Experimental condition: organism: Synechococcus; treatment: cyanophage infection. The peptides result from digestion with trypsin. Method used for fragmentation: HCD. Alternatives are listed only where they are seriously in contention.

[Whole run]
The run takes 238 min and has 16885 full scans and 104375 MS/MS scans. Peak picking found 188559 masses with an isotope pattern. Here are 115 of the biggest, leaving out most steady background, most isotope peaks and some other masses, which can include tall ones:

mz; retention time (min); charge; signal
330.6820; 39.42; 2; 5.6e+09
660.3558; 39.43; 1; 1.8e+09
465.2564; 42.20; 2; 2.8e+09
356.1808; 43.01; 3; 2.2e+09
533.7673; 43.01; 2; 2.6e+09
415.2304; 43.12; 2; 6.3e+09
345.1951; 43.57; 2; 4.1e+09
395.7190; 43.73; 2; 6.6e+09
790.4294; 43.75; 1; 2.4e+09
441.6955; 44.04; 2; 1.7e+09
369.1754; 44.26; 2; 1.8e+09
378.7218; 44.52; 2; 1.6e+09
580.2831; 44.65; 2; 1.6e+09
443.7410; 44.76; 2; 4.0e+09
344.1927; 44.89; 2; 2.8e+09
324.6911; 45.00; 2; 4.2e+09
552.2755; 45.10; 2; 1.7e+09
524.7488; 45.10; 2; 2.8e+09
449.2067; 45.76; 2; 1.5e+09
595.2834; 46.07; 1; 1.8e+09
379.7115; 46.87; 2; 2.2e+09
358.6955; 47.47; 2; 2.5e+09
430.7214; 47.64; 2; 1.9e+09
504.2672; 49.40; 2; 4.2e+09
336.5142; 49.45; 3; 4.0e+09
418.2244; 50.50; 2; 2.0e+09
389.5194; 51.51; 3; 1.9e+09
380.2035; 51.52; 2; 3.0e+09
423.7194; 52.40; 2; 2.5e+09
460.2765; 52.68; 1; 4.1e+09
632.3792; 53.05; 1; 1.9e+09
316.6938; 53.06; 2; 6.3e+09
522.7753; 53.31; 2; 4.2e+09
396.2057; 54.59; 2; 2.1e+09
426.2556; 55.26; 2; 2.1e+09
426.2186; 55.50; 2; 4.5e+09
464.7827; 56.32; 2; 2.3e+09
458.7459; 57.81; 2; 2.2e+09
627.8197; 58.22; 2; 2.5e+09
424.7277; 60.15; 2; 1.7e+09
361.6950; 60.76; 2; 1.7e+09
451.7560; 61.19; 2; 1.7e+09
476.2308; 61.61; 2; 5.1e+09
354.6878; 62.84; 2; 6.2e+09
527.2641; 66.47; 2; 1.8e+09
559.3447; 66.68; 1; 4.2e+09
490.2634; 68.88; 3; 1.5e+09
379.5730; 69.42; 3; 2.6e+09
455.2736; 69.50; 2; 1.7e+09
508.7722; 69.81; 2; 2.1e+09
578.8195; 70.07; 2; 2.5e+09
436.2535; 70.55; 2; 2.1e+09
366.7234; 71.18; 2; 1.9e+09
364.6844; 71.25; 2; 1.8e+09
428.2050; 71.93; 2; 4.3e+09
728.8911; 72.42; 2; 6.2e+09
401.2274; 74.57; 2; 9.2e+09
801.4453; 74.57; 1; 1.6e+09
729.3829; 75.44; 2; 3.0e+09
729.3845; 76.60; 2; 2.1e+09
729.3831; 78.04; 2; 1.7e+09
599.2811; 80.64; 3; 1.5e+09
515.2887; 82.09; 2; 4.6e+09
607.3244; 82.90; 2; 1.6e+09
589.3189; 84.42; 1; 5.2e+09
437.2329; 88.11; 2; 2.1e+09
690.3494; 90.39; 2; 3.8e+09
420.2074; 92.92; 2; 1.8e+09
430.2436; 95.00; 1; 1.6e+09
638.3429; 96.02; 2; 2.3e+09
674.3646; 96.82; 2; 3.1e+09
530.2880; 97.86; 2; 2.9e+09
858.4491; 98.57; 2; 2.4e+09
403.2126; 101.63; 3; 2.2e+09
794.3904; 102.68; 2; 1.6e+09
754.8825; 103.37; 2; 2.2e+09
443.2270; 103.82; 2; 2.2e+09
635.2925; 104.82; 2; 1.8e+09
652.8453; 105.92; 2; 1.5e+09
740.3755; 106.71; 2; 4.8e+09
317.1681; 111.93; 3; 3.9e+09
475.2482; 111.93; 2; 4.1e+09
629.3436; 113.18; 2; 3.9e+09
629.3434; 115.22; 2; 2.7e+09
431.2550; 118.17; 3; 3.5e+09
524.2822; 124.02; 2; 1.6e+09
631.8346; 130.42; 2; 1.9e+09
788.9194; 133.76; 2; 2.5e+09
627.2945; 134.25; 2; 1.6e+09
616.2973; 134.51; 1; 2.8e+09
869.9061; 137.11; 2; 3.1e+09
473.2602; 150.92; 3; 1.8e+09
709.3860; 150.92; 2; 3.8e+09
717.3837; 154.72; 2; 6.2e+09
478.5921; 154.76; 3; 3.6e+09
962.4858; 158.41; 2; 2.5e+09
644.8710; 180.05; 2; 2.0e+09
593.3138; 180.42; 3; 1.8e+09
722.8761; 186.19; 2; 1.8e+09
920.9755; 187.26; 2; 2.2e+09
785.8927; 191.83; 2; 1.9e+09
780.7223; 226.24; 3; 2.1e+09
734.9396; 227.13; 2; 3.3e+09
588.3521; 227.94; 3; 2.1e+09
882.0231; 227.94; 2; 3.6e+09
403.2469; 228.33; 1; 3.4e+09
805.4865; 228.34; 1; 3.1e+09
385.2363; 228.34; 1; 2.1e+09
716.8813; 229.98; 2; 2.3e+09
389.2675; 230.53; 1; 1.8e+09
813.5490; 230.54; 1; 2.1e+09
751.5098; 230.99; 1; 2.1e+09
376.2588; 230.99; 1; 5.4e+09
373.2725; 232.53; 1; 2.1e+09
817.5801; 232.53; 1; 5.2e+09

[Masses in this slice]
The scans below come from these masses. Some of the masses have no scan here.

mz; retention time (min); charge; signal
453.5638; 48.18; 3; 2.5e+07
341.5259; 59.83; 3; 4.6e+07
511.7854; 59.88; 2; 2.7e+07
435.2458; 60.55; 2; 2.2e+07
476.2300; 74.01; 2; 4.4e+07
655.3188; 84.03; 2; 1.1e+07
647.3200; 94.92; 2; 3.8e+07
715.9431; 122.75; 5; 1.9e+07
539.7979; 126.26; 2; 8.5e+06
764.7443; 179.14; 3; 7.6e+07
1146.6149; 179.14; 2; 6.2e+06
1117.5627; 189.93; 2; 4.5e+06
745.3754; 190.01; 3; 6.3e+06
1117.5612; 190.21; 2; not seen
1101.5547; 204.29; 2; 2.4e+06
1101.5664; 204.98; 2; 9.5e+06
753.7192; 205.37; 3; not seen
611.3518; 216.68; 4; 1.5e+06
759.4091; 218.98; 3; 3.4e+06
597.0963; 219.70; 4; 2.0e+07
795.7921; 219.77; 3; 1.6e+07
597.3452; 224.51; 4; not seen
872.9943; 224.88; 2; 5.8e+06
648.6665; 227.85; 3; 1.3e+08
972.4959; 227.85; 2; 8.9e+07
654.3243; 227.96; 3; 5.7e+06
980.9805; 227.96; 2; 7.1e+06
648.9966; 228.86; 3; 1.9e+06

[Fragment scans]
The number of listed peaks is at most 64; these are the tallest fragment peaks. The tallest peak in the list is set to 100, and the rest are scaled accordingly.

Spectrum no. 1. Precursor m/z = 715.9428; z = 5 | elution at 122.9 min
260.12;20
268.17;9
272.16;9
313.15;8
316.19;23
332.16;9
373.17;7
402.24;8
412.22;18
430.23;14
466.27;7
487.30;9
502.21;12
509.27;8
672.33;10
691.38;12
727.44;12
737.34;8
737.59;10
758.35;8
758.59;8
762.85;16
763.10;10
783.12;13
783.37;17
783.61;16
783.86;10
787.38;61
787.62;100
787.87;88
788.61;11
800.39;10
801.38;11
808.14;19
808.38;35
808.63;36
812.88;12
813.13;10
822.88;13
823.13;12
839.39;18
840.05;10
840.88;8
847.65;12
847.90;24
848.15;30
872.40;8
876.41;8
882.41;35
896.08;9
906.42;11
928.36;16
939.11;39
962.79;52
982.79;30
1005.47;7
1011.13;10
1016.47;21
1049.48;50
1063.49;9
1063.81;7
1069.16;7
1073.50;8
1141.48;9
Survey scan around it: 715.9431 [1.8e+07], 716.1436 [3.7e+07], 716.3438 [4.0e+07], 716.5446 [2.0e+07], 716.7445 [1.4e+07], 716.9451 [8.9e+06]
Putative peptide: unknown

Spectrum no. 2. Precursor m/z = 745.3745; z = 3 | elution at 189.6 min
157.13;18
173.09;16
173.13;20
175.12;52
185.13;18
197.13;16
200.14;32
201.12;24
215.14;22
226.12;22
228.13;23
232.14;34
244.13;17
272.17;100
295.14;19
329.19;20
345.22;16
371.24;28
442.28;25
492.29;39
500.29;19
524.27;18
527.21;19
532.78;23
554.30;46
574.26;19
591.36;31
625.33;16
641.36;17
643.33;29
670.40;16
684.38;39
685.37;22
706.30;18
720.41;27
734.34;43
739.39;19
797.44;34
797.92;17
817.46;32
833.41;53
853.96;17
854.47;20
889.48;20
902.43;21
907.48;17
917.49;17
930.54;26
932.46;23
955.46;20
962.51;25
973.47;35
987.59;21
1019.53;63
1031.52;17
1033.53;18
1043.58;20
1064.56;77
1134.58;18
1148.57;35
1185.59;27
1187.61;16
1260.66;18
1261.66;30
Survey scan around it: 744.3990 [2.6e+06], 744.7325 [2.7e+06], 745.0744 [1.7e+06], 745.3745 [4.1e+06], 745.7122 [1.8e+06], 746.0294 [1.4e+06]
Putative peptide: LGM[+31.9898]SDLGPVALEGGGQEVFLGR
Chance of being right: 0.85
Competing matches: something else (confidence 0.15)
Marked peaks:
y1+: 175.12
y2+: 232.14
y3+: 345.22
y4+: 492.29
y5+: 591.36
y6+: 720.41
y9+: 962.51
y10+: 1019.53
y11+: 1148.57
y12+: 1261.66
y18++: 907.48
b7+: 706.30
b9+: 902.43
b10+: 973.47
b10-H2O+: 955.46

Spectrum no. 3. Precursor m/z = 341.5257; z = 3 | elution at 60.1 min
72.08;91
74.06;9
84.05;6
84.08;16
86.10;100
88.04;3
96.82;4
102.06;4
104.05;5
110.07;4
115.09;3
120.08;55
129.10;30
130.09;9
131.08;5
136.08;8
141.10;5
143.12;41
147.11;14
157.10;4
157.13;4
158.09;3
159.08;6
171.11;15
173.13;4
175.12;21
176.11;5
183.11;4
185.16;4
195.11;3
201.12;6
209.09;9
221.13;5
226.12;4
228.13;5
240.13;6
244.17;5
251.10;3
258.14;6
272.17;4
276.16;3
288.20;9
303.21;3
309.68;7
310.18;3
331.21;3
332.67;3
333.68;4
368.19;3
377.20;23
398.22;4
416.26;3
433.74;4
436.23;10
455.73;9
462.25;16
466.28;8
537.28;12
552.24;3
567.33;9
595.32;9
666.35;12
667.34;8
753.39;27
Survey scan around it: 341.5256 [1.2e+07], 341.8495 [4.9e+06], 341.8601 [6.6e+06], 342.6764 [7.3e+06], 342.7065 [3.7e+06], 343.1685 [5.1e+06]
Putative peptide: VGLSAEYKR
Chance of being right: 0.99
Marked peaks:
y1+: 175.12
y2+: 303.21
y3+: 466.28
y4+: 595.32
y5+: 666.35
y5++: 333.68
y6+: 753.39
y6++: 377.20
y7++: 433.74
y8++: 462.25
b2+: 157.10
y1-NH3+: 158.09
y6-H2O++: 368.19
a2+: 129.10
internal-SA-CO: 131.08
internal-GL-CO: 143.12
internal-SA: 159.08
internal-GL: 171.11
internal-LS-CO: 173.13
internal-LS-H2O: 183.11
internal-LS: 201.12
internal-GLS-H2O: 240.13
internal-GLS: 258.14
imm V: 72.08
imm E-H2O: 84.05
imm K-NH3: 84.08
imm L/I: 86.10
imm E: 102.06
imm Y: 136.08

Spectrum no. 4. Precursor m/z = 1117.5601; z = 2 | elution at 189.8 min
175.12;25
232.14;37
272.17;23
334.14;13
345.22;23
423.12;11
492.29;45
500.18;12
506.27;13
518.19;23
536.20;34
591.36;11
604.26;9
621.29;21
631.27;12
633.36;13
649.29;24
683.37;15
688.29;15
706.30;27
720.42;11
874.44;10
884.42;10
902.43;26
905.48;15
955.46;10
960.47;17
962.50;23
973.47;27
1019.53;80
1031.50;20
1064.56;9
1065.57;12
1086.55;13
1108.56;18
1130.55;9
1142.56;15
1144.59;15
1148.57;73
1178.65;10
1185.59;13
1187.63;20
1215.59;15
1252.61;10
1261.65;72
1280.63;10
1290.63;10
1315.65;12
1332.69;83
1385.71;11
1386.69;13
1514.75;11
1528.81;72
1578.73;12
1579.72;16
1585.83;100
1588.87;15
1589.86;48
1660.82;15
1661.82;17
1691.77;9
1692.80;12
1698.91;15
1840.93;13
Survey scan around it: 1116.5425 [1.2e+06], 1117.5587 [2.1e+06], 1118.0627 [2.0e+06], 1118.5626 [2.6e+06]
The same neutral mass as scan 2, in a different charge state and at about the same time. Recurring here: scan 2's y2+, y3+, y4+, y5+, y9+, y10+, y11+ and y12+.
Putative peptide: LGM[+31.9898]SDLGPVALEGGGQEVFLGR
Chance of being right: 0.85
Competing matches: something else (confidence 0.15)
Marked peaks:
y1+: 175.12
y2+: 232.14
y3+: 345.22
y4+: 492.29
y5+: 591.36
y8+: 905.48
y9+: 962.50
y10+: 1019.53
y11+: 1148.57
y12+: 1261.65
y13+: 1332.69
y15+: 1528.81
y16+: 1585.83
y17+: 1698.91
b3+: 334.14
b5+: 536.20
b6+: 649.29
b7+: 706.30
b9+: 902.43
b10+: 973.47
b11+: 1086.55
b12+: 1215.59
y11-H2O+: 1130.55
y13-NH3+: 1315.65
b5-H2O+: 518.19
b6-H2O+: 631.27
b7-H2O+: 688.29
b9-H2O+: 884.42
b10-H2O+: 955.46
a6+: 621.29
a9+: 874.44
p-H2O++: 1108.56
internal-GM[+31.9898]SD: 423.12

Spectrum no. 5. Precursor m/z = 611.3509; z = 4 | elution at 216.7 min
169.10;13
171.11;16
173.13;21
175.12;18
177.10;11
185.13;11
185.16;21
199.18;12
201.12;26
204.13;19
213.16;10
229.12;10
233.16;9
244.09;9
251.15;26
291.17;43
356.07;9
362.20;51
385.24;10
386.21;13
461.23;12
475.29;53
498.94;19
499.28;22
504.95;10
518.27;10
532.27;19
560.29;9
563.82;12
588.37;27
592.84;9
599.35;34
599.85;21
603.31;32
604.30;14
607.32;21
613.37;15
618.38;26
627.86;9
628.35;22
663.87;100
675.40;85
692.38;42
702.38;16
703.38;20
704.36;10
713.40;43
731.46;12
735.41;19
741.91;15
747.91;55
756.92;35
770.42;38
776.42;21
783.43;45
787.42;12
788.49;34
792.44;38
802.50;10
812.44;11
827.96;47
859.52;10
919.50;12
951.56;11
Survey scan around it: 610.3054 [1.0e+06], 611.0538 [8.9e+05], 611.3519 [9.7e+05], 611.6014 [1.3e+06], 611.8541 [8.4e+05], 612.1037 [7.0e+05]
Putative peptide: no confident match

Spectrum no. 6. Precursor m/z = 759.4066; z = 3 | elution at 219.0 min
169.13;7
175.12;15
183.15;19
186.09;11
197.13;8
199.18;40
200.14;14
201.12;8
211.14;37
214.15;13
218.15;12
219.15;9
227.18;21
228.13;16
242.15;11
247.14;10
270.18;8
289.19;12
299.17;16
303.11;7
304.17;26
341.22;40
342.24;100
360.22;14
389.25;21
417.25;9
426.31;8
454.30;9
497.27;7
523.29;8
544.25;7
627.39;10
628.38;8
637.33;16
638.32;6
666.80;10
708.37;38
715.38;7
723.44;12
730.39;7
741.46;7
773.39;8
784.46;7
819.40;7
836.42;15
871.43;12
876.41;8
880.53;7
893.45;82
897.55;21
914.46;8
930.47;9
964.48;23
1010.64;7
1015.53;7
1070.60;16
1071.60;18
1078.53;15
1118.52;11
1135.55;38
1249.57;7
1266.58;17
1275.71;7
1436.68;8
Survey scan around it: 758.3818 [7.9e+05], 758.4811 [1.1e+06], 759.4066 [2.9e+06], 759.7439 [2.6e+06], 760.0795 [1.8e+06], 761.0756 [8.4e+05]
Putative peptide: IINITSVVGLMGNAGQANYAAAK
Chance of being right: 0.99
Marked peaks:
y2+: 218.15
y3+: 289.19
y4+: 360.22
y5+: 523.29
y6+: 637.33
y7+: 708.37
y8+: 836.42
y9+: 893.45
y10+: 964.48
y11+: 1078.53
y12+: 1135.55
y13+: 1266.58
y15+: 1436.68
b2+: 227.18
b3+: 341.22
b4+: 454.30
b9+: 897.55
y2-H2O+: 200.14
y2-NH3+: 201.12
y8-NH3+: 819.40
y9-NH3+: 876.41
y12-NH3+: 1118.52
y13-NH3+: 1249.57
b7-H2O+: 723.44
a2+: 199.18
a4+: 426.31
internal-NA: 186.09
internal-IN: 228.13
internal-VGL: 270.18
internal-MGN: 303.11

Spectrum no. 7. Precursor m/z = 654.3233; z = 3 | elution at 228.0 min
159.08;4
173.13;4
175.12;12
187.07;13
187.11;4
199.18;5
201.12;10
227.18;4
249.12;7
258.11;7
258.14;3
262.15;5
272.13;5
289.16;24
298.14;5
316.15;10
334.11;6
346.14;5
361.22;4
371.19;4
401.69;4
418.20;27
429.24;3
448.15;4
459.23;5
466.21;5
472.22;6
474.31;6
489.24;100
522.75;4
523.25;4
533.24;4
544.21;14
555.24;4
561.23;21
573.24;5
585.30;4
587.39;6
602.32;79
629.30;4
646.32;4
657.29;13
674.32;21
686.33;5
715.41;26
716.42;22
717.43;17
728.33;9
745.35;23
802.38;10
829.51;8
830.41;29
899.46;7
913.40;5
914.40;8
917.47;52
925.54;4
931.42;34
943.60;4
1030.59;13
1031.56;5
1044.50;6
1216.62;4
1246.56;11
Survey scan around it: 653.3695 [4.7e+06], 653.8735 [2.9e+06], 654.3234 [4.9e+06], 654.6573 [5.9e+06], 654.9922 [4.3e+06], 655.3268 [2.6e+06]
Putative peptide: N[+0.9840]AM[+15.9949]NLLAGELSDLLAENR
Chance of being right: 0.95
Marked peaks:
y1+: 175.12
y2+: 289.16
y3+: 418.20
y4+: 489.24
y5+: 602.32
y6+: 715.41
y8+: 917.47
y11+: 1216.62
b2+: 187.07
b3+: 334.11
b4+: 448.15
b5+: 561.23
b6+: 674.32
b7+: 745.35
b8+: 802.38
b9+: 931.42
b10+: 1044.50
b12+: 1246.56
y2-NH3+: 272.13
y4-NH3+: 472.22
y5-NH3+: 585.30
y8-H2O+: 899.46
b5-NH3+: 544.21
b6-NH3+: 657.29
b7-NH3+: 728.33
b9-H2O+: 913.40
b9-NH3+: 914.40
a2+: 159.08
a5+: 533.24
a6+: 646.32
internal-LS-CO: 173.13
internal-LL-CO: 199.18
internal-LS: 201.12
internal-LL: 227.18
internal-AGE: 258.11
internal-LSD-H2O: 298.14
internal-LSD: 316.15
internal-LAGE: 371.19
internal-LSDL: 429.24

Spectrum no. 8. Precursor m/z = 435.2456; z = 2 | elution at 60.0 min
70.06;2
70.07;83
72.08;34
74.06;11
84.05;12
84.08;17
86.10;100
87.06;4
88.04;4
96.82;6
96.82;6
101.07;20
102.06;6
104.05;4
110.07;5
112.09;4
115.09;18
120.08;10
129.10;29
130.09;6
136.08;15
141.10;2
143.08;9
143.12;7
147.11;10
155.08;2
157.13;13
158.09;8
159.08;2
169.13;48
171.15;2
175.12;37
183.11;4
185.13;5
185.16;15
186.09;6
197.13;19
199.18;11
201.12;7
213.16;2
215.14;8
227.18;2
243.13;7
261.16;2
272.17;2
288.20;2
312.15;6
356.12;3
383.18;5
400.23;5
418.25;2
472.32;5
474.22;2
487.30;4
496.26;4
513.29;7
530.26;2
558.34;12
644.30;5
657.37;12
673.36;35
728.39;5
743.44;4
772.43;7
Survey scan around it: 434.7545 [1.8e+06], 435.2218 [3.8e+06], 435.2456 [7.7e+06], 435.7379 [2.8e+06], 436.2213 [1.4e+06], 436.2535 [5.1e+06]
Putative peptide: PVDAQALR
Chance of being right: 0.99
Marked peaks:
y1+: 175.12
y2+: 288.20
y4+: 487.30
y5+: 558.34
y6+: 673.36
y7+: 772.43
b2+: 197.13
b3+: 312.15
y1-NH3+: 158.09
a2+: 169.13
internal-AL-CO: 157.13
internal-AL: 185.13
imm P: 70.07
imm V: 72.08
imm Q-NH3: 84.05
imm L/I: 86.10
imm D: 88.04
imm Q: 101.07
imm R-NH3: 112.09

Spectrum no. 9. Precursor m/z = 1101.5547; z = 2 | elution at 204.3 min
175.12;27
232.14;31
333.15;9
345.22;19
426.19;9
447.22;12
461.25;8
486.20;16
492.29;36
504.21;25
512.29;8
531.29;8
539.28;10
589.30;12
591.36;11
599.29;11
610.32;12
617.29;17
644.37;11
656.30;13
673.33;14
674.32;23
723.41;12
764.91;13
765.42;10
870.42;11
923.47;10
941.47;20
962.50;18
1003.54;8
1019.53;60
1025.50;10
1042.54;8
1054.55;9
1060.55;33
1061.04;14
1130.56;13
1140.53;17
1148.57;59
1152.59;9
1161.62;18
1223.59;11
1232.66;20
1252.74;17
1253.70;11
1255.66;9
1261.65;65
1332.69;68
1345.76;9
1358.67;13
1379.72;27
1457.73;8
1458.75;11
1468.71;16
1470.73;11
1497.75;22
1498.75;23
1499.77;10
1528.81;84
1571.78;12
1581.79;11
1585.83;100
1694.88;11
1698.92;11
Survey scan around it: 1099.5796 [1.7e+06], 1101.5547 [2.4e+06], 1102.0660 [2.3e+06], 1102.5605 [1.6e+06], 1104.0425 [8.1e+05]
Relative to scan 2, the neutral mass is about 32.01 Da lighter. Recurring here: that scan's y2+, y3+, y4+, y5+, y9+, y10+, y11+ and y12+. Moved by the same mass: scan 2's b10+ to 941.47.
Putative peptide: LGMSDLGPVALEGGGQEVFLGR
Chance of being right: 0.90
Marked peaks:
y1+: 175.12
y2+: 232.14
y3+: 345.22
y4+: 492.29
y5+: 591.36
y9+: 962.50
y10+: 1019.53
y11+: 1148.57
y12+: 1261.65
y13+: 1332.69
y15+: 1528.81
y15++: 764.91
y16+: 1585.83
y17+: 1698.92
b5+: 504.21
b6+: 617.29
b7+: 674.32
b10+: 941.47
b11+: 1054.55
y11-H2O+: 1130.56
b5-H2O+: 486.20
b6-H2O+: 599.29
b7-H2O+: 656.30
b10-H2O+: 923.47
a6+: 589.30

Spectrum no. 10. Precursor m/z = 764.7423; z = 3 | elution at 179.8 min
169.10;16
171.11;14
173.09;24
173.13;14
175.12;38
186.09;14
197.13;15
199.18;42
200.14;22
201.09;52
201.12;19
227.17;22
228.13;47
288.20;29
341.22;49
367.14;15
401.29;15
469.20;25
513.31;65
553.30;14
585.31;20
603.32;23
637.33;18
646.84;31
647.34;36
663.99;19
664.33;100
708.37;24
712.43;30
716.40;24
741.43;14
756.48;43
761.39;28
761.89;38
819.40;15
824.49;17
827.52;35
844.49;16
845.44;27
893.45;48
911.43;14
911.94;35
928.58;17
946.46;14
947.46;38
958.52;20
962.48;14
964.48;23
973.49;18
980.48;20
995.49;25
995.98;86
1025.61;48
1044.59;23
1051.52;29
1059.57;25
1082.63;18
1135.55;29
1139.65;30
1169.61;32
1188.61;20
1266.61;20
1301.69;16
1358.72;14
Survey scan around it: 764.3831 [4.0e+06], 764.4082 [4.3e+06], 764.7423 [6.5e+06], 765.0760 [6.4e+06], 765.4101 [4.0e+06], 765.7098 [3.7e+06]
Relative to scan 6, this peptide measures about 16.01 Da heavier. The peaks in common include scan 6's b2+, b3+, y6+, y7+, y9+, y10+ and y12+.
Putative peptide: IINITSVVGLM[+15.9949]GNAGQANYAAAK
Chance of being right: 0.90
Marked peaks:
y6+: 637.33
y7+: 708.37
y9+: 893.45
y10+: 964.48
y12+: 1135.55
b2+: 227.17
b3+: 341.22
y2-H2O+: 200.14
y2-NH3+: 201.12
y8-NH3+: 819.40
y10-NH3+: 947.46
b11-H2O+: 1139.65
a2+: 199.18
Probably co-isolated: EAPVHLFDAATGGPTANQLILR/3 at m/z 764.41, with y1+ 175.12, b2+ 201.09, y2+ 288.20, y3+ 401.29, y7+ 827.52, b9+ 980.48, y9+ 1025.61, b10+ 1051.52, y10+ 1082.63, b13+ 1266.61

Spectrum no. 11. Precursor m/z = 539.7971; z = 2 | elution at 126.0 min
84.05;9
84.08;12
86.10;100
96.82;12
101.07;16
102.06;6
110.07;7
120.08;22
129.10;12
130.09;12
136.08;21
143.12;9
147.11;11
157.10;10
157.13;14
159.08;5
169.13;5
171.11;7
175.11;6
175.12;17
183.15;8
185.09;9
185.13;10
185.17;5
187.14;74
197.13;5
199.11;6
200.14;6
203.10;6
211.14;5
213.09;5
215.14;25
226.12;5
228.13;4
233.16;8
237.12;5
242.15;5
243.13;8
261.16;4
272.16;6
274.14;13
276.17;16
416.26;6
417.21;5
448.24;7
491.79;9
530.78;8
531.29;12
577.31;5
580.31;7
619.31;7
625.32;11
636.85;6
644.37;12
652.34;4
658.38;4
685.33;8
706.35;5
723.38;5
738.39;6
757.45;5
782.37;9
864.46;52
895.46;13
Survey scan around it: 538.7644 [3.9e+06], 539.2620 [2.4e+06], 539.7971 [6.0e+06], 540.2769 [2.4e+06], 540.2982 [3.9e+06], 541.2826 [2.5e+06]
Putative peptide: TLGYIDQLR
Chance of being right: 0.99
Marked peaks:
y1+: 175.12
y3+: 416.26
y4+: 531.29
y5+: 644.37
y7+: 864.46
b2+: 215.14
b3+: 272.16
b2-H2O+: 197.13
b4-H2O+: 417.21
a2+: 187.14
internal-LG-CO: 143.12
internal-LG: 171.11
internal-QL: 242.15
imm Q-NH3: 84.05
imm L/I: 86.10
imm Q: 101.07
imm Y: 136.08

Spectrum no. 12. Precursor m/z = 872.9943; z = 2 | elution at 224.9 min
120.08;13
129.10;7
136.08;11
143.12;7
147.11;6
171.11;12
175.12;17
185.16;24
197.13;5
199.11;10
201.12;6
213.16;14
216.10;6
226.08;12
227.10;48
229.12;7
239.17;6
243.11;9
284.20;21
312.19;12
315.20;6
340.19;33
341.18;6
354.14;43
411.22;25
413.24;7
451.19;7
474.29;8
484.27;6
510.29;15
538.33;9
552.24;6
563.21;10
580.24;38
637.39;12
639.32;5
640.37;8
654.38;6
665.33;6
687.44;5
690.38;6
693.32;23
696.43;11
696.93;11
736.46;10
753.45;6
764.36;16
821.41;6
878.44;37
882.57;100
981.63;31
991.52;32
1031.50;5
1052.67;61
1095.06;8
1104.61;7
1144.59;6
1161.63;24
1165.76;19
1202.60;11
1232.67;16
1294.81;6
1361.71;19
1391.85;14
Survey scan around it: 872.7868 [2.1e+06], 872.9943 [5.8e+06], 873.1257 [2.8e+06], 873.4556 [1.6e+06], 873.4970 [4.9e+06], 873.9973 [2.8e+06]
Putative peptide: [-17.0265]-QNQPEIAVPVLVEVVK
Chance of being right: 0.99
Marked peaks:
y1+: 147.11
y4+: 474.29
y8+: 882.57
y9+: 981.63
y10+: 1052.67
y11+: 1165.76
y12+: 1294.81
y13+: 1391.85
y13++: 696.43
b2+: 226.08
b3+: 354.14
b4+: 451.19
b5+: 580.24
b6+: 693.32
b7+: 764.36
y1-H2O+: 129.10
b5-NH3+: 563.21
a5+: 552.24
a6+: 665.33
internal-AV-CO: 143.12
internal-AV: 171.11
internal-VL-CO: 185.16
internal-VP: 197.13
internal-PE-CO: 199.11
internal-VE-CO: 201.12
internal-VL: 213.16
internal-PE: 227.10
internal-VE: 229.12
internal-NQ: 243.11
internal-IAV: 284.20
internal-PEI: 340.19
internal-PEIA: 411.22
internal-EIAV: 413.24
internal-PEIAV: 510.29
internal-PVLVE: 538.33
internal-PVLVEV: 637.39
y13++ iso1: 696.93

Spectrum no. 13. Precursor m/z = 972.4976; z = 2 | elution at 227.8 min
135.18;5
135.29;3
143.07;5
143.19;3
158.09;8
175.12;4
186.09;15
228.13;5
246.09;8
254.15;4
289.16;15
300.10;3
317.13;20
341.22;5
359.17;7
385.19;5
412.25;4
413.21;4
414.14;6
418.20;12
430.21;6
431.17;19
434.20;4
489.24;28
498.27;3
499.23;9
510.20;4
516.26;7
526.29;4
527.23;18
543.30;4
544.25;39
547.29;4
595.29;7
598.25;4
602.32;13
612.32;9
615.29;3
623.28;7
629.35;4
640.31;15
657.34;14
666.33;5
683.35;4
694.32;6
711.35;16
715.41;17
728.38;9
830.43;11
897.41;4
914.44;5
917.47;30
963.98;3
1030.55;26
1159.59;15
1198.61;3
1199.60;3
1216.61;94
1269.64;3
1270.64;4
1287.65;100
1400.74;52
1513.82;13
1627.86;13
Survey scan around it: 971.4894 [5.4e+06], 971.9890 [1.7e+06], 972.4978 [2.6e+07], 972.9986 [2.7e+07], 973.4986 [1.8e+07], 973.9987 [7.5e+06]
Relative to scan 7, the neutral mass is about 16.97 Da lighter. Recurring here: scan 7's y1+, y2+, y3+, y4+, y5+, y6+, y8+ and y11+. Shifted by that mass: scan 7's b5+ to 544.25, b6+ to 657.34, b7+ to 728.38, b9+ to 914.44.
Putative peptide: NAMNLLAGELSDLLAENR
Chance of being right: 0.99
Marked peaks:
y1+: 175.12
y2+: 289.16
y3+: 418.20
y4+: 489.24
y5+: 602.32
y6+: 715.41
y7+: 830.43
y8+: 917.47
y9+: 1030.55
y10+: 1159.59
y11+: 1216.61
y12+: 1287.65
y13+: 1400.74
y14+: 1513.82
y15+: 1627.86
b2+: 186.09
b3+: 317.13
b4+: 431.17
b5+: 544.25
b6+: 657.34
b7+: 728.38
b9+: 914.44
y11-H2O+: 1198.61
y11-NH3+: 1199.60
y12-H2O+: 1269.64
y12-NH3+: 1270.64
b3-NH3+: 300.10
b4-NH3+: 414.14
b5-NH3+: 527.23
b6-NH3+: 640.31
b7-NH3+: 711.35
b9-NH3+: 897.41
a2+: 158.09
a5+: 516.26
a6+: 629.35
p-NH3++: 963.98
internal-NL: 228.13
internal-MN: 246.09
internal-NLL: 341.22
internal-MNL: 359.17
internal-NLLA: 412.25
internal-AMNL: 430.21

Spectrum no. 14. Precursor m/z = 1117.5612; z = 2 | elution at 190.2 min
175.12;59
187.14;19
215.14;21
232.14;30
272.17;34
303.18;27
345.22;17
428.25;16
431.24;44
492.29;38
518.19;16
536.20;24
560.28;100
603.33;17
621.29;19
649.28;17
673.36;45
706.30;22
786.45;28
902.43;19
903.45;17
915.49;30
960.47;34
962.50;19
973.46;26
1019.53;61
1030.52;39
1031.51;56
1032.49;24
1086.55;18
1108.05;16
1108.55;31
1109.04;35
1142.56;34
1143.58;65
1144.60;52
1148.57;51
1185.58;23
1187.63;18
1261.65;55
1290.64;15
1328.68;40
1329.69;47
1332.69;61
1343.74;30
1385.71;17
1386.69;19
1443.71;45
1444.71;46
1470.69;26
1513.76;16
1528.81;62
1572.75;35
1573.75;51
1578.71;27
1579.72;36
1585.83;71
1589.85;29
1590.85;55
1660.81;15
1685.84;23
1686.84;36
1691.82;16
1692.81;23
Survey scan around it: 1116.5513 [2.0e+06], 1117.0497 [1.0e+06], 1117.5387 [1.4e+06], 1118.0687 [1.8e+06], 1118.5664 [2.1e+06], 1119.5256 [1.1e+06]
The same precursor as scan 4 and at about the same time. Recurring here: that scan's y4+, y9+, y10+, y11+, y12+, y13+, y15+ and y16+.
Putative peptide: LGM[+31.9898]SDLGPVALEGGGQEVFLGR
Chance of being right: 0.85
Competing matches: something else (confidence 0.15)
Marked peaks:
y1+: 175.12
y2+: 232.14
y3+: 345.22
y4+: 492.29
y9+: 962.50
y10+: 1019.53
y11+: 1148.57
y12+: 1261.65
y13+: 1332.69
y15+: 1528.81
y16+: 1585.83
b5+: 536.20
b6+: 649.28
b7+: 706.30
b9+: 902.43
b10+: 973.46
b11+: 1086.55
b5-H2O+: 518.19
a6+: 621.29
p-H2O++: 1108.55
p-NH3++: 1109.04

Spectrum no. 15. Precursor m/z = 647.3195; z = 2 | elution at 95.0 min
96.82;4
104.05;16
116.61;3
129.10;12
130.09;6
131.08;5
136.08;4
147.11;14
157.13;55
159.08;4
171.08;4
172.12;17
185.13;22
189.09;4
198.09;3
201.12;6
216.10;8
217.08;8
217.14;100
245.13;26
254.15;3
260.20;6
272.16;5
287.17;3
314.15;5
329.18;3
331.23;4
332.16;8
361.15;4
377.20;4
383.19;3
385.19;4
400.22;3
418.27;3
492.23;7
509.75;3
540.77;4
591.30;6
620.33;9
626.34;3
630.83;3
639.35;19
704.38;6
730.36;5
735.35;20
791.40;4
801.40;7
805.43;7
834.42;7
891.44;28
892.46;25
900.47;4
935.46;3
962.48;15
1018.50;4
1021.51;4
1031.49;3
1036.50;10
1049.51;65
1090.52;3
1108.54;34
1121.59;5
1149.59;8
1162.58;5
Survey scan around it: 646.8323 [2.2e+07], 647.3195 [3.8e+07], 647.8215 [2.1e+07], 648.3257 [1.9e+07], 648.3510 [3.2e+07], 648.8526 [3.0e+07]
Putative peptide: MISAGVDSSDLAK
Chance of being right: 0.98
Marked peaks:
y1+: 147.11
y3+: 331.23
y6+: 620.33
y7+: 735.35
y8+: 834.42
y9+: 891.44
y10+: 962.48
y11+: 1049.51
b2+: 245.13
b3+: 332.16
y1-H2O+: 129.10
y1-NH3+: 130.09
y2-NH3+: 201.12
y11-H2O+: 1031.49
b3-H2O+: 314.15
b4-H2O+: 385.19
a2+: 217.14
internal-SA-CO: 131.08
internal-LA-CO: 157.13
internal-SA: 159.08
internal-LA: 185.13
internal-SAG-H2O: 198.09
internal-SAG: 216.10
internal-ISA-H2O: 254.15
internal-ISA: 272.16
internal-ISAG: 329.18
imm M: 104.05

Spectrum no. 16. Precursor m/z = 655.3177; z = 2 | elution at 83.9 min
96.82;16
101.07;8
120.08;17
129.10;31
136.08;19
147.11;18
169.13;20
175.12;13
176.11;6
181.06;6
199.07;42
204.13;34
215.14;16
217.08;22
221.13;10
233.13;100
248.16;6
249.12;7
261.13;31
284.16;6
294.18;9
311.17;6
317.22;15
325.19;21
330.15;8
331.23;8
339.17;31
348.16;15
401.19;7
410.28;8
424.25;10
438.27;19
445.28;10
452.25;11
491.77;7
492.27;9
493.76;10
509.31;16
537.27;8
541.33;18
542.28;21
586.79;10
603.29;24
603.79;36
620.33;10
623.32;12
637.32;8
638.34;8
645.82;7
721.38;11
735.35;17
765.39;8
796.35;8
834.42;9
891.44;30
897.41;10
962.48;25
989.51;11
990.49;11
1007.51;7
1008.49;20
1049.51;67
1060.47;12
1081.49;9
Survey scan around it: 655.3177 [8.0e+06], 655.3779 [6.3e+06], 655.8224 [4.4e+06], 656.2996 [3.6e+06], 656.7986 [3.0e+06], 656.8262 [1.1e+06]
Relative to scan 15, this peptide measures about 16.00 Da heavier. The peaks in common include that scan's y1+, y3+, y6+, y7+, y8+, y9+, y10+ and y11+. Shifted by that mass: that scan's b2+ to 261.13, b3+ to 348.16.
Putative peptide: M[+15.9949]ISAGVDSSDLAK
Chance of being right: 0.99
Marked peaks:
y1+: 147.11
y3+: 331.23
y6+: 620.33
y7+: 735.35
y8+: 834.42
y9+: 891.44
y10+: 962.48
y11+: 1049.51
b2+: 261.13
b3+: 348.16
y1-H2O+: 129.10
y6-NH3+: 603.29
b3-CH4SO+: 284.16
b3-H2O+: 330.15
b4-H2O+: 401.19
a2+: 233.13
p-CH4SO++: 623.32

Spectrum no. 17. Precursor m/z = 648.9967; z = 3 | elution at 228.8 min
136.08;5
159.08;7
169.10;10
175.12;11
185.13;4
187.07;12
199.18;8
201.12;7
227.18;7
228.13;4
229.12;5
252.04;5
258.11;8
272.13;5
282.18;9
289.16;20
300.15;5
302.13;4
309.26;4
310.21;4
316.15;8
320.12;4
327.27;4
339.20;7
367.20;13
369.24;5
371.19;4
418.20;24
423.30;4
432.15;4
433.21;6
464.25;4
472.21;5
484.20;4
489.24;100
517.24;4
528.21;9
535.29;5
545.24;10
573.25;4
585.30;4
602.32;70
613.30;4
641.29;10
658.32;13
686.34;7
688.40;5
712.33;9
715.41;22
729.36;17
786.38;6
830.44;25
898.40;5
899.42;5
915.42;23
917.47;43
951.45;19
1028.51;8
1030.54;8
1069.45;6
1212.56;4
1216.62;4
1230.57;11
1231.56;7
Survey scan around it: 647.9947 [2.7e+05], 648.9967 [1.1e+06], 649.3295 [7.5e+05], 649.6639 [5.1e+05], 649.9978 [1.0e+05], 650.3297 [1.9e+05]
Against scan 13, this peptide measures about 0.99 Da heavier. The peaks in common include scan 13's y3+, y4+, y5+, y6+, y7+, y8+, y9+ and y11+. Shifted by that mass: scan 13's b2+ to 187.07, b4+ to 432.15, b5+ to 545.24, b6+ to 658.32, b7+ to 729.36.
Putative peptide: N[+0.9840]AMNLLAGELSDLLAENR
Chance of being right: 0.85
Competing matches: NAMN[+0.9840]LLAGELSDLLAENR (confidence 0.10)
Localization is not certain.
Marked peaks, assuming the first:
y1+: 175.12
y2+: 289.16
y3+: 418.20
y4+: 489.24
y5+: 602.32
y6+: 715.41
y7+: 830.44
y8+: 917.47
y9+: 1030.54
y11+: 1216.62
b2+: 187.07
b4+: 432.15
b5+: 545.24
b6+: 658.32
b7+: 729.36
b8+: 786.38
b9+: 915.42
b10+: 1028.51
b12+: 1230.57
y2-NH3+: 272.13
y4-NH3+: 472.21
y5-NH3+: 585.30
b5-NH3+: 528.21
b6-NH3+: 641.29
b7-NH3+: 712.33
b9-NH3+: 898.40
b12-H2O+: 1212.56
a2+: 159.08
a5+: 517.24
internal-LA: 185.13
internal-LL-CO: 199.18
internal-LS: 201.12
internal-LL: 227.18
internal-NL: 228.13
internal-DL: 229.12
internal-AGE: 258.11
internal-GEL: 300.15
internal-LSD: 316.15
internal-LAGE: 371.19

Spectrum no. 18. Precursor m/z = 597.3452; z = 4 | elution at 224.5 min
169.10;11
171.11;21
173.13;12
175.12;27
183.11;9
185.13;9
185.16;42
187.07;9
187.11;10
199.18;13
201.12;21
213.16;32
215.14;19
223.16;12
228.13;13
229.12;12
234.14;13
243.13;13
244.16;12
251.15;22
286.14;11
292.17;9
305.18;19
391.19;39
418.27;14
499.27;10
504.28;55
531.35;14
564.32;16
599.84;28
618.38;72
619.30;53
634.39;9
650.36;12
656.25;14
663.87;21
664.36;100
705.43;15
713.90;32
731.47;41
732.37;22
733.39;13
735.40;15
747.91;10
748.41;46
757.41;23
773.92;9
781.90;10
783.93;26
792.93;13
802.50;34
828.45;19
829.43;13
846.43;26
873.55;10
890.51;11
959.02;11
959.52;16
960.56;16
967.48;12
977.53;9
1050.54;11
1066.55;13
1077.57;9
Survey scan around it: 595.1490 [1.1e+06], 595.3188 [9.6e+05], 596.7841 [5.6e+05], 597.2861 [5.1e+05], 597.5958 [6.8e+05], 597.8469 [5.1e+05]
Putative peptide: HLLGRPPIN[+0.9840]QAEVSAAISLIASK
Chance of being right: 0.60
Competing matches: HLLGRPPINQ[+0.9840]AEVSAAISLIASK (confidence 0.20); something else (confidence 0.20)
Localization is not certain.
Marked peaks, assuming the first:
y2+: 234.14
y3+: 305.18
y4+: 418.27
y5+: 531.35
y6+: 618.38
y7+: 731.47
y8+: 802.50
y9+: 873.55
b2+: 251.15
b10++: 564.32
b11++: 599.84
b12++: 664.36
b13++: 713.90
b14++: 757.41
b15++: 792.93
b16++: 828.45
y4-NH3++: 201.12
b14-H2O++: 748.41
b15-H2O++: 783.93
a2+: 223.16
internal-VS-H2O: 169.10
internal-LG: 171.11
internal-AI: 185.13
internal-VS: 187.11
internal-IN[+0.9840]: 229.12

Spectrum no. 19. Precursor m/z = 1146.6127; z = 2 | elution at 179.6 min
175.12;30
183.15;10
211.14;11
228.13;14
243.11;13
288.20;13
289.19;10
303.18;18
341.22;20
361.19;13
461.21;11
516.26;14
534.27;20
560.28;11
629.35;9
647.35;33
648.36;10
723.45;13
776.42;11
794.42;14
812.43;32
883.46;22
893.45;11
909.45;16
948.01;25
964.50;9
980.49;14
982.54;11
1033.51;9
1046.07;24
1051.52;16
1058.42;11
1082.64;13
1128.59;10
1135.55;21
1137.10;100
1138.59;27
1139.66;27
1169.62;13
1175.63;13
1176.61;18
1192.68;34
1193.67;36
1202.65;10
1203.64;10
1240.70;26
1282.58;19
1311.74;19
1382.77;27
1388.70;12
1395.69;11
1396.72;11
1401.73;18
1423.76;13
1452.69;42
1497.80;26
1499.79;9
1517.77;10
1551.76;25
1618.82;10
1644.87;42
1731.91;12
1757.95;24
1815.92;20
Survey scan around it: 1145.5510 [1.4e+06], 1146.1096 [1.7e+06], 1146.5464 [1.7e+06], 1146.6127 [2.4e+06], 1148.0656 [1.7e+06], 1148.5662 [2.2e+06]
The same neutral mass as scan 10, in a different charge state and at about the same time. The peaks in common include scan 10's b3+, y9+, y10+ and y12+.
Putative peptide: IINITSVVGLM[+15.9949]GNAGQANYAAAK
Chance of being right: 0.90
Marked peaks:
y3+: 289.19
y9+: 893.45
y10+: 964.50
y12+: 1135.55
y13+: 1282.58
y14+: 1395.69
y15+: 1452.69
y16+: 1551.76
y21++: 1033.51
b3+: 341.22
y15-CH4SO+: 1388.70
b7-H2O+: 723.45
b11-H2O+: 1139.66
Probably co-isolated: EAPVHLFDAATGGPTANQLILR/2 at m/z 1146.11, with y1+ 175.12, y2+ 288.20, b5+ 534.27, b6+ 647.35, b7+ 794.42, b8+ 909.45, b9+ 980.49, b10+ 1051.52, y10+ 1082.64, y12+ 1240.70, y13+ 1311.74, y14+ 1382.77, y15+ 1497.80, y16+ 1644.87, y17+ 1757.95

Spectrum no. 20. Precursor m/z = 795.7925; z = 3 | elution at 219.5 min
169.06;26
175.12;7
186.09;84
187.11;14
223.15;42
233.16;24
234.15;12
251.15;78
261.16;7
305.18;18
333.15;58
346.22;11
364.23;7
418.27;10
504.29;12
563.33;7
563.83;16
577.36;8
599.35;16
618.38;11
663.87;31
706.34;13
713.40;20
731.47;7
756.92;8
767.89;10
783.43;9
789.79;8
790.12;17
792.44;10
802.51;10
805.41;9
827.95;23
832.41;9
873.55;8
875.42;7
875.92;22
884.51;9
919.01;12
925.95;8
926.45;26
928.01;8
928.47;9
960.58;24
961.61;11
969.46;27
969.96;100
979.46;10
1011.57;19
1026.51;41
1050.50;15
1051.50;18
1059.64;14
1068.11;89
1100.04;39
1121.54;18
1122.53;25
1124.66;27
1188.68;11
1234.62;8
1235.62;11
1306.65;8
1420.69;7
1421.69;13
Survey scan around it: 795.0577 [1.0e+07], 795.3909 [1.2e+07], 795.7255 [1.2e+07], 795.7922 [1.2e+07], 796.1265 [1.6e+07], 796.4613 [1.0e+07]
Putative peptide: HLLGRPPINQAEVSAAISLIASK
Chance of being right: 0.99
Marked peaks:
y2+: 234.15
y3+: 305.18
y4+: 418.27
y6+: 618.38
y7+: 731.47
y8+: 802.51
y9+: 873.55
y10+: 960.58
y11+: 1059.64
y12+: 1188.68
y20++: 1011.57
y21++: 1068.11
y22++: 1124.66
b2+: 251.15
b3+: 364.23
b5+: 577.36
b10++: 563.83
b11++: 599.35
b12++: 663.87
b13++: 713.40
b14++: 756.92
b15++: 792.44
b16++: 827.95
b17++: 884.51
b18++: 928.01
b3-H2O+: 346.22
b15-H2O++: 783.43
b18-H2O++: 919.01
a2+: 223.15
p-H2O+++: 789.79
p-NH3+++: 790.12
internal-VS: 187.11

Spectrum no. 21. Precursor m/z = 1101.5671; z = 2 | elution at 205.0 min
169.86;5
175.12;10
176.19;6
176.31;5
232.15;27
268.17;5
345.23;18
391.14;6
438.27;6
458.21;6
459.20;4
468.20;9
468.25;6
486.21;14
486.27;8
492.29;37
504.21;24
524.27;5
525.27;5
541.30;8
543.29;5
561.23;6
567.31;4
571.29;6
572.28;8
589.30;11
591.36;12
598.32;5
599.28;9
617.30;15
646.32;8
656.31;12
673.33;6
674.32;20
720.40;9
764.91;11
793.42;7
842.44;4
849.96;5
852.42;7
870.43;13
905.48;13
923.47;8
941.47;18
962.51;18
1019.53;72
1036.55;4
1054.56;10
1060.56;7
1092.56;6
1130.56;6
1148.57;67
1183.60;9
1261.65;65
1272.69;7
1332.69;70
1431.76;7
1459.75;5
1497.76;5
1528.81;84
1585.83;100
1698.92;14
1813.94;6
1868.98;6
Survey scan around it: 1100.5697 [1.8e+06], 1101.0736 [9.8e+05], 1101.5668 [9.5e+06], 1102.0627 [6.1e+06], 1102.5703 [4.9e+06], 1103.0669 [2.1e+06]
The same precursor as scan 9. Recurring here: scan 9's y10+, y11+, y12+, y13+, y15+, y15++, y16+ and y17+.
Putative peptide: LGMSDLGPVALEGGGQEVFLGR
Chance of being right: 0.99
Marked peaks:
y4+: 492.29
y5+: 591.36
y6+: 720.40
y8+: 905.48
y9+: 962.51
y10+: 1019.53
y11+: 1148.57
y12+: 1261.65
y13+: 1332.69
y14+: 1431.76
y15+: 1528.81
y15++: 764.91
y16+: 1585.83
y16++: 793.42
y17+: 1698.92
y17++: 849.96
y18+: 1813.94
b5+: 504.21
b6+: 617.30
b7+: 674.32
b9+: 870.43
b10+: 941.47
b11+: 1054.56
b12+: 1183.60
y11-H2O+: 1130.56
b6-H2O+: 599.28
b7-H2O+: 656.31
b9-H2O+: 852.42
b10-H2O+: 923.47
b11-H2O+: 1036.55
a6+: 589.30
a7+: 646.32
a9+: 842.44
p-H2O++: 1092.56
internal-PVALEG: 567.31

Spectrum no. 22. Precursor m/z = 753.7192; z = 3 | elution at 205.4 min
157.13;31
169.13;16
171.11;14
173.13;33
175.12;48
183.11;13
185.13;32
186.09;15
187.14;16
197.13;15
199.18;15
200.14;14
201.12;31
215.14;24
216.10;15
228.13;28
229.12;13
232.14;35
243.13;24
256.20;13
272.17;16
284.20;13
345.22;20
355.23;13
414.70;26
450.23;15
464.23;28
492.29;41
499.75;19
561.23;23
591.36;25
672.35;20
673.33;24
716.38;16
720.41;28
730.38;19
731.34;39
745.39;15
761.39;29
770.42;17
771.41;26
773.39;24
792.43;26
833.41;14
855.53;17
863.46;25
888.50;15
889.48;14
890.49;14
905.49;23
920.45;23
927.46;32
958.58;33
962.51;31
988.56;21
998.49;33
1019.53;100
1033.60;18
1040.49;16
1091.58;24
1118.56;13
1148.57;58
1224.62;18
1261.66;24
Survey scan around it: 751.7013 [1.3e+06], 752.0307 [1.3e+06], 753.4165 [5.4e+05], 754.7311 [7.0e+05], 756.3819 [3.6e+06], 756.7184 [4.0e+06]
Compared with scan 21, this peptide measures about 57.02 Da heavier. The peaks in common include scan 21's y4+, y5+, y6+, y8+, y9+, y10+, y11+ and y12+. Moved by the same mass: that scan's b5+ to 561.23, b7+ to 731.34, b9+ to 927.46, b10+ to 998.49.
Putative peptide: [+57.0215]-LGMSDLGPVALEGGGQEVFLGR
Chance of being right: 0.70
Competing matches: LGMSD[+57.0215]LGPVALEGGGQEVFLGR (confidence 0.05); LGM[+57.0215]SDLGPVALEGGGQEVFLGR (confidence 0.05); something else (confidence 0.20)
Localization is not certain.
Marked peaks, assuming the first:
y1+: 175.12
y2+: 232.14
y3+: 345.22
y4+: 492.29
y5+: 591.36
y6+: 720.41
y8+: 905.49
y9+: 962.51
y10+: 1019.53
y11+: 1148.57
y12+: 1261.66
y14++: 716.38
b1+: 171.11
b2+: 228.13
b5+: 561.23
b7+: 731.34
b9+: 927.46
b10+: 998.49
a2+: 200.14
internal-AL-CO: 157.13
internal-PV-CO: 169.13
internal-AL: 185.13
internal-GQ: 186.09
internal-PV: 197.13
internal-DL-CO: 201.12
internal-LE-CO: 215.14
internal-DL: 229.12
internal-LE: 243.13
internal-VAL: 284.20

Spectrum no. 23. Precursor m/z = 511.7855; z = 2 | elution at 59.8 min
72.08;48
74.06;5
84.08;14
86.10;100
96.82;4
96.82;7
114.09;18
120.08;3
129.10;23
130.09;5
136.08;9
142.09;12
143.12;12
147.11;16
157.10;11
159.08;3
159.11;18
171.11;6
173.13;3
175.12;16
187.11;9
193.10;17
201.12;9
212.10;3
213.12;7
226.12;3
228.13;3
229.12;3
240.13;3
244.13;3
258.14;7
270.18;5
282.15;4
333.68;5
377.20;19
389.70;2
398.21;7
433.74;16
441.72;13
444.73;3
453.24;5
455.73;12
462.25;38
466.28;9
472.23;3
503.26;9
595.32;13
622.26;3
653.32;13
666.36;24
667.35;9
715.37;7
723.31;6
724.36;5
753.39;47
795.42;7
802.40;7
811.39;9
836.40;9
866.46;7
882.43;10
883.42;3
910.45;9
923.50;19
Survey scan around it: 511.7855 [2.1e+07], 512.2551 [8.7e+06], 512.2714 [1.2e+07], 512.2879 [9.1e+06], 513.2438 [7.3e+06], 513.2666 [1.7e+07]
The same neutral mass as scan 3, at another charge and at about the same time. Shared peaks include scan 3's y3+, y4+, y5+, y5++, y6+, y6++, y7++ and y8++.
Putative peptide: VGLSAEYKR
Chance of being right: 0.99
Marked peaks:
y1+: 175.12
y3+: 466.28
y4+: 595.32
y5+: 666.36
y5++: 333.68
y6+: 753.39
y6++: 377.20
y7+: 866.46
y7++: 433.74
y8+: 923.50
y8++: 462.25
b2+: 157.10
b3+: 270.18
y8-H2O++: 453.24
a2+: 129.10
internal-GL-CO: 143.12
internal-SA: 159.08
internal-GL: 171.11
internal-LS-CO: 173.13
internal-LS: 201.12
internal-GLS-H2O: 240.13
internal-GLS: 258.14
imm V: 72.08
imm K-NH3: 84.08
imm L/I: 86.10
imm Y: 136.08

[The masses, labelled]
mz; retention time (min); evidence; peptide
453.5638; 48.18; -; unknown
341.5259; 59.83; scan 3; VGLSAEYKR
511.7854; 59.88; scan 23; VGLSAEYKR
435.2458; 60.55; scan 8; PVDAQALR
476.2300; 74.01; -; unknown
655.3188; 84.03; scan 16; M[+15.9949]ISAGVDSSDLAK
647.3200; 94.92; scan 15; MISAGVDSSDLAK
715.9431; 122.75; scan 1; unknown
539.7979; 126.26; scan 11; TLGYIDQLR
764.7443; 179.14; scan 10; IINITSVVGLM[+15.9949]GNAGQANYAAAK
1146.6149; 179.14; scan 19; IINITSVVGLM[+15.9949]GNAGQANYAAAK
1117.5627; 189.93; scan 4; LGM[+31.9898]SDLGPVALEGGGQEVFLGR
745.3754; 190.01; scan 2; LGM[+31.9898]SDLGPVALEGGGQEVFLGR
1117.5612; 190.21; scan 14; LGM[+31.9898]SDLGPVALEGGGQEVFLGR
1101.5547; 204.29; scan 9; LGMSDLGPVALEGGGQEVFLGR
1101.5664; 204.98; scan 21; LGMSDLGPVALEGGGQEVFLGR
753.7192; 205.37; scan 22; [+57.0215]-LGMSDLGPVALEGGGQEVFLGR (uncertain)
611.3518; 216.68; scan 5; unknown
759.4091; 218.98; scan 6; IINITSVVGLMGNAGQANYAAAK
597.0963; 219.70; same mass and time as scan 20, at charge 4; HLLGRPPINQAEVSAAISLIASK
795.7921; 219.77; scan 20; HLLGRPPINQAEVSAAISLIASK
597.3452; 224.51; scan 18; HLLGRPPIN[+0.9840]QAEVSAAISLIASK (site uncertain)
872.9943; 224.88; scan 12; [-17.0265]-QNQPEIAVPVLVEVVK
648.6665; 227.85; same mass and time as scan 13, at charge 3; NAMNLLAGELSDLLAENR
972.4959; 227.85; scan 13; NAMNLLAGELSDLLAENR
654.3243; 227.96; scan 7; N[+0.9840]AM[+15.9949]NLLAGELSDLLAENR
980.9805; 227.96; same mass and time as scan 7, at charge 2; N[+0.9840]AM[+15.9949]NLLAGELSDLLAENR
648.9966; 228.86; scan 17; N[+0.9840]AMNLLAGELSDLLAENR (site uncertain)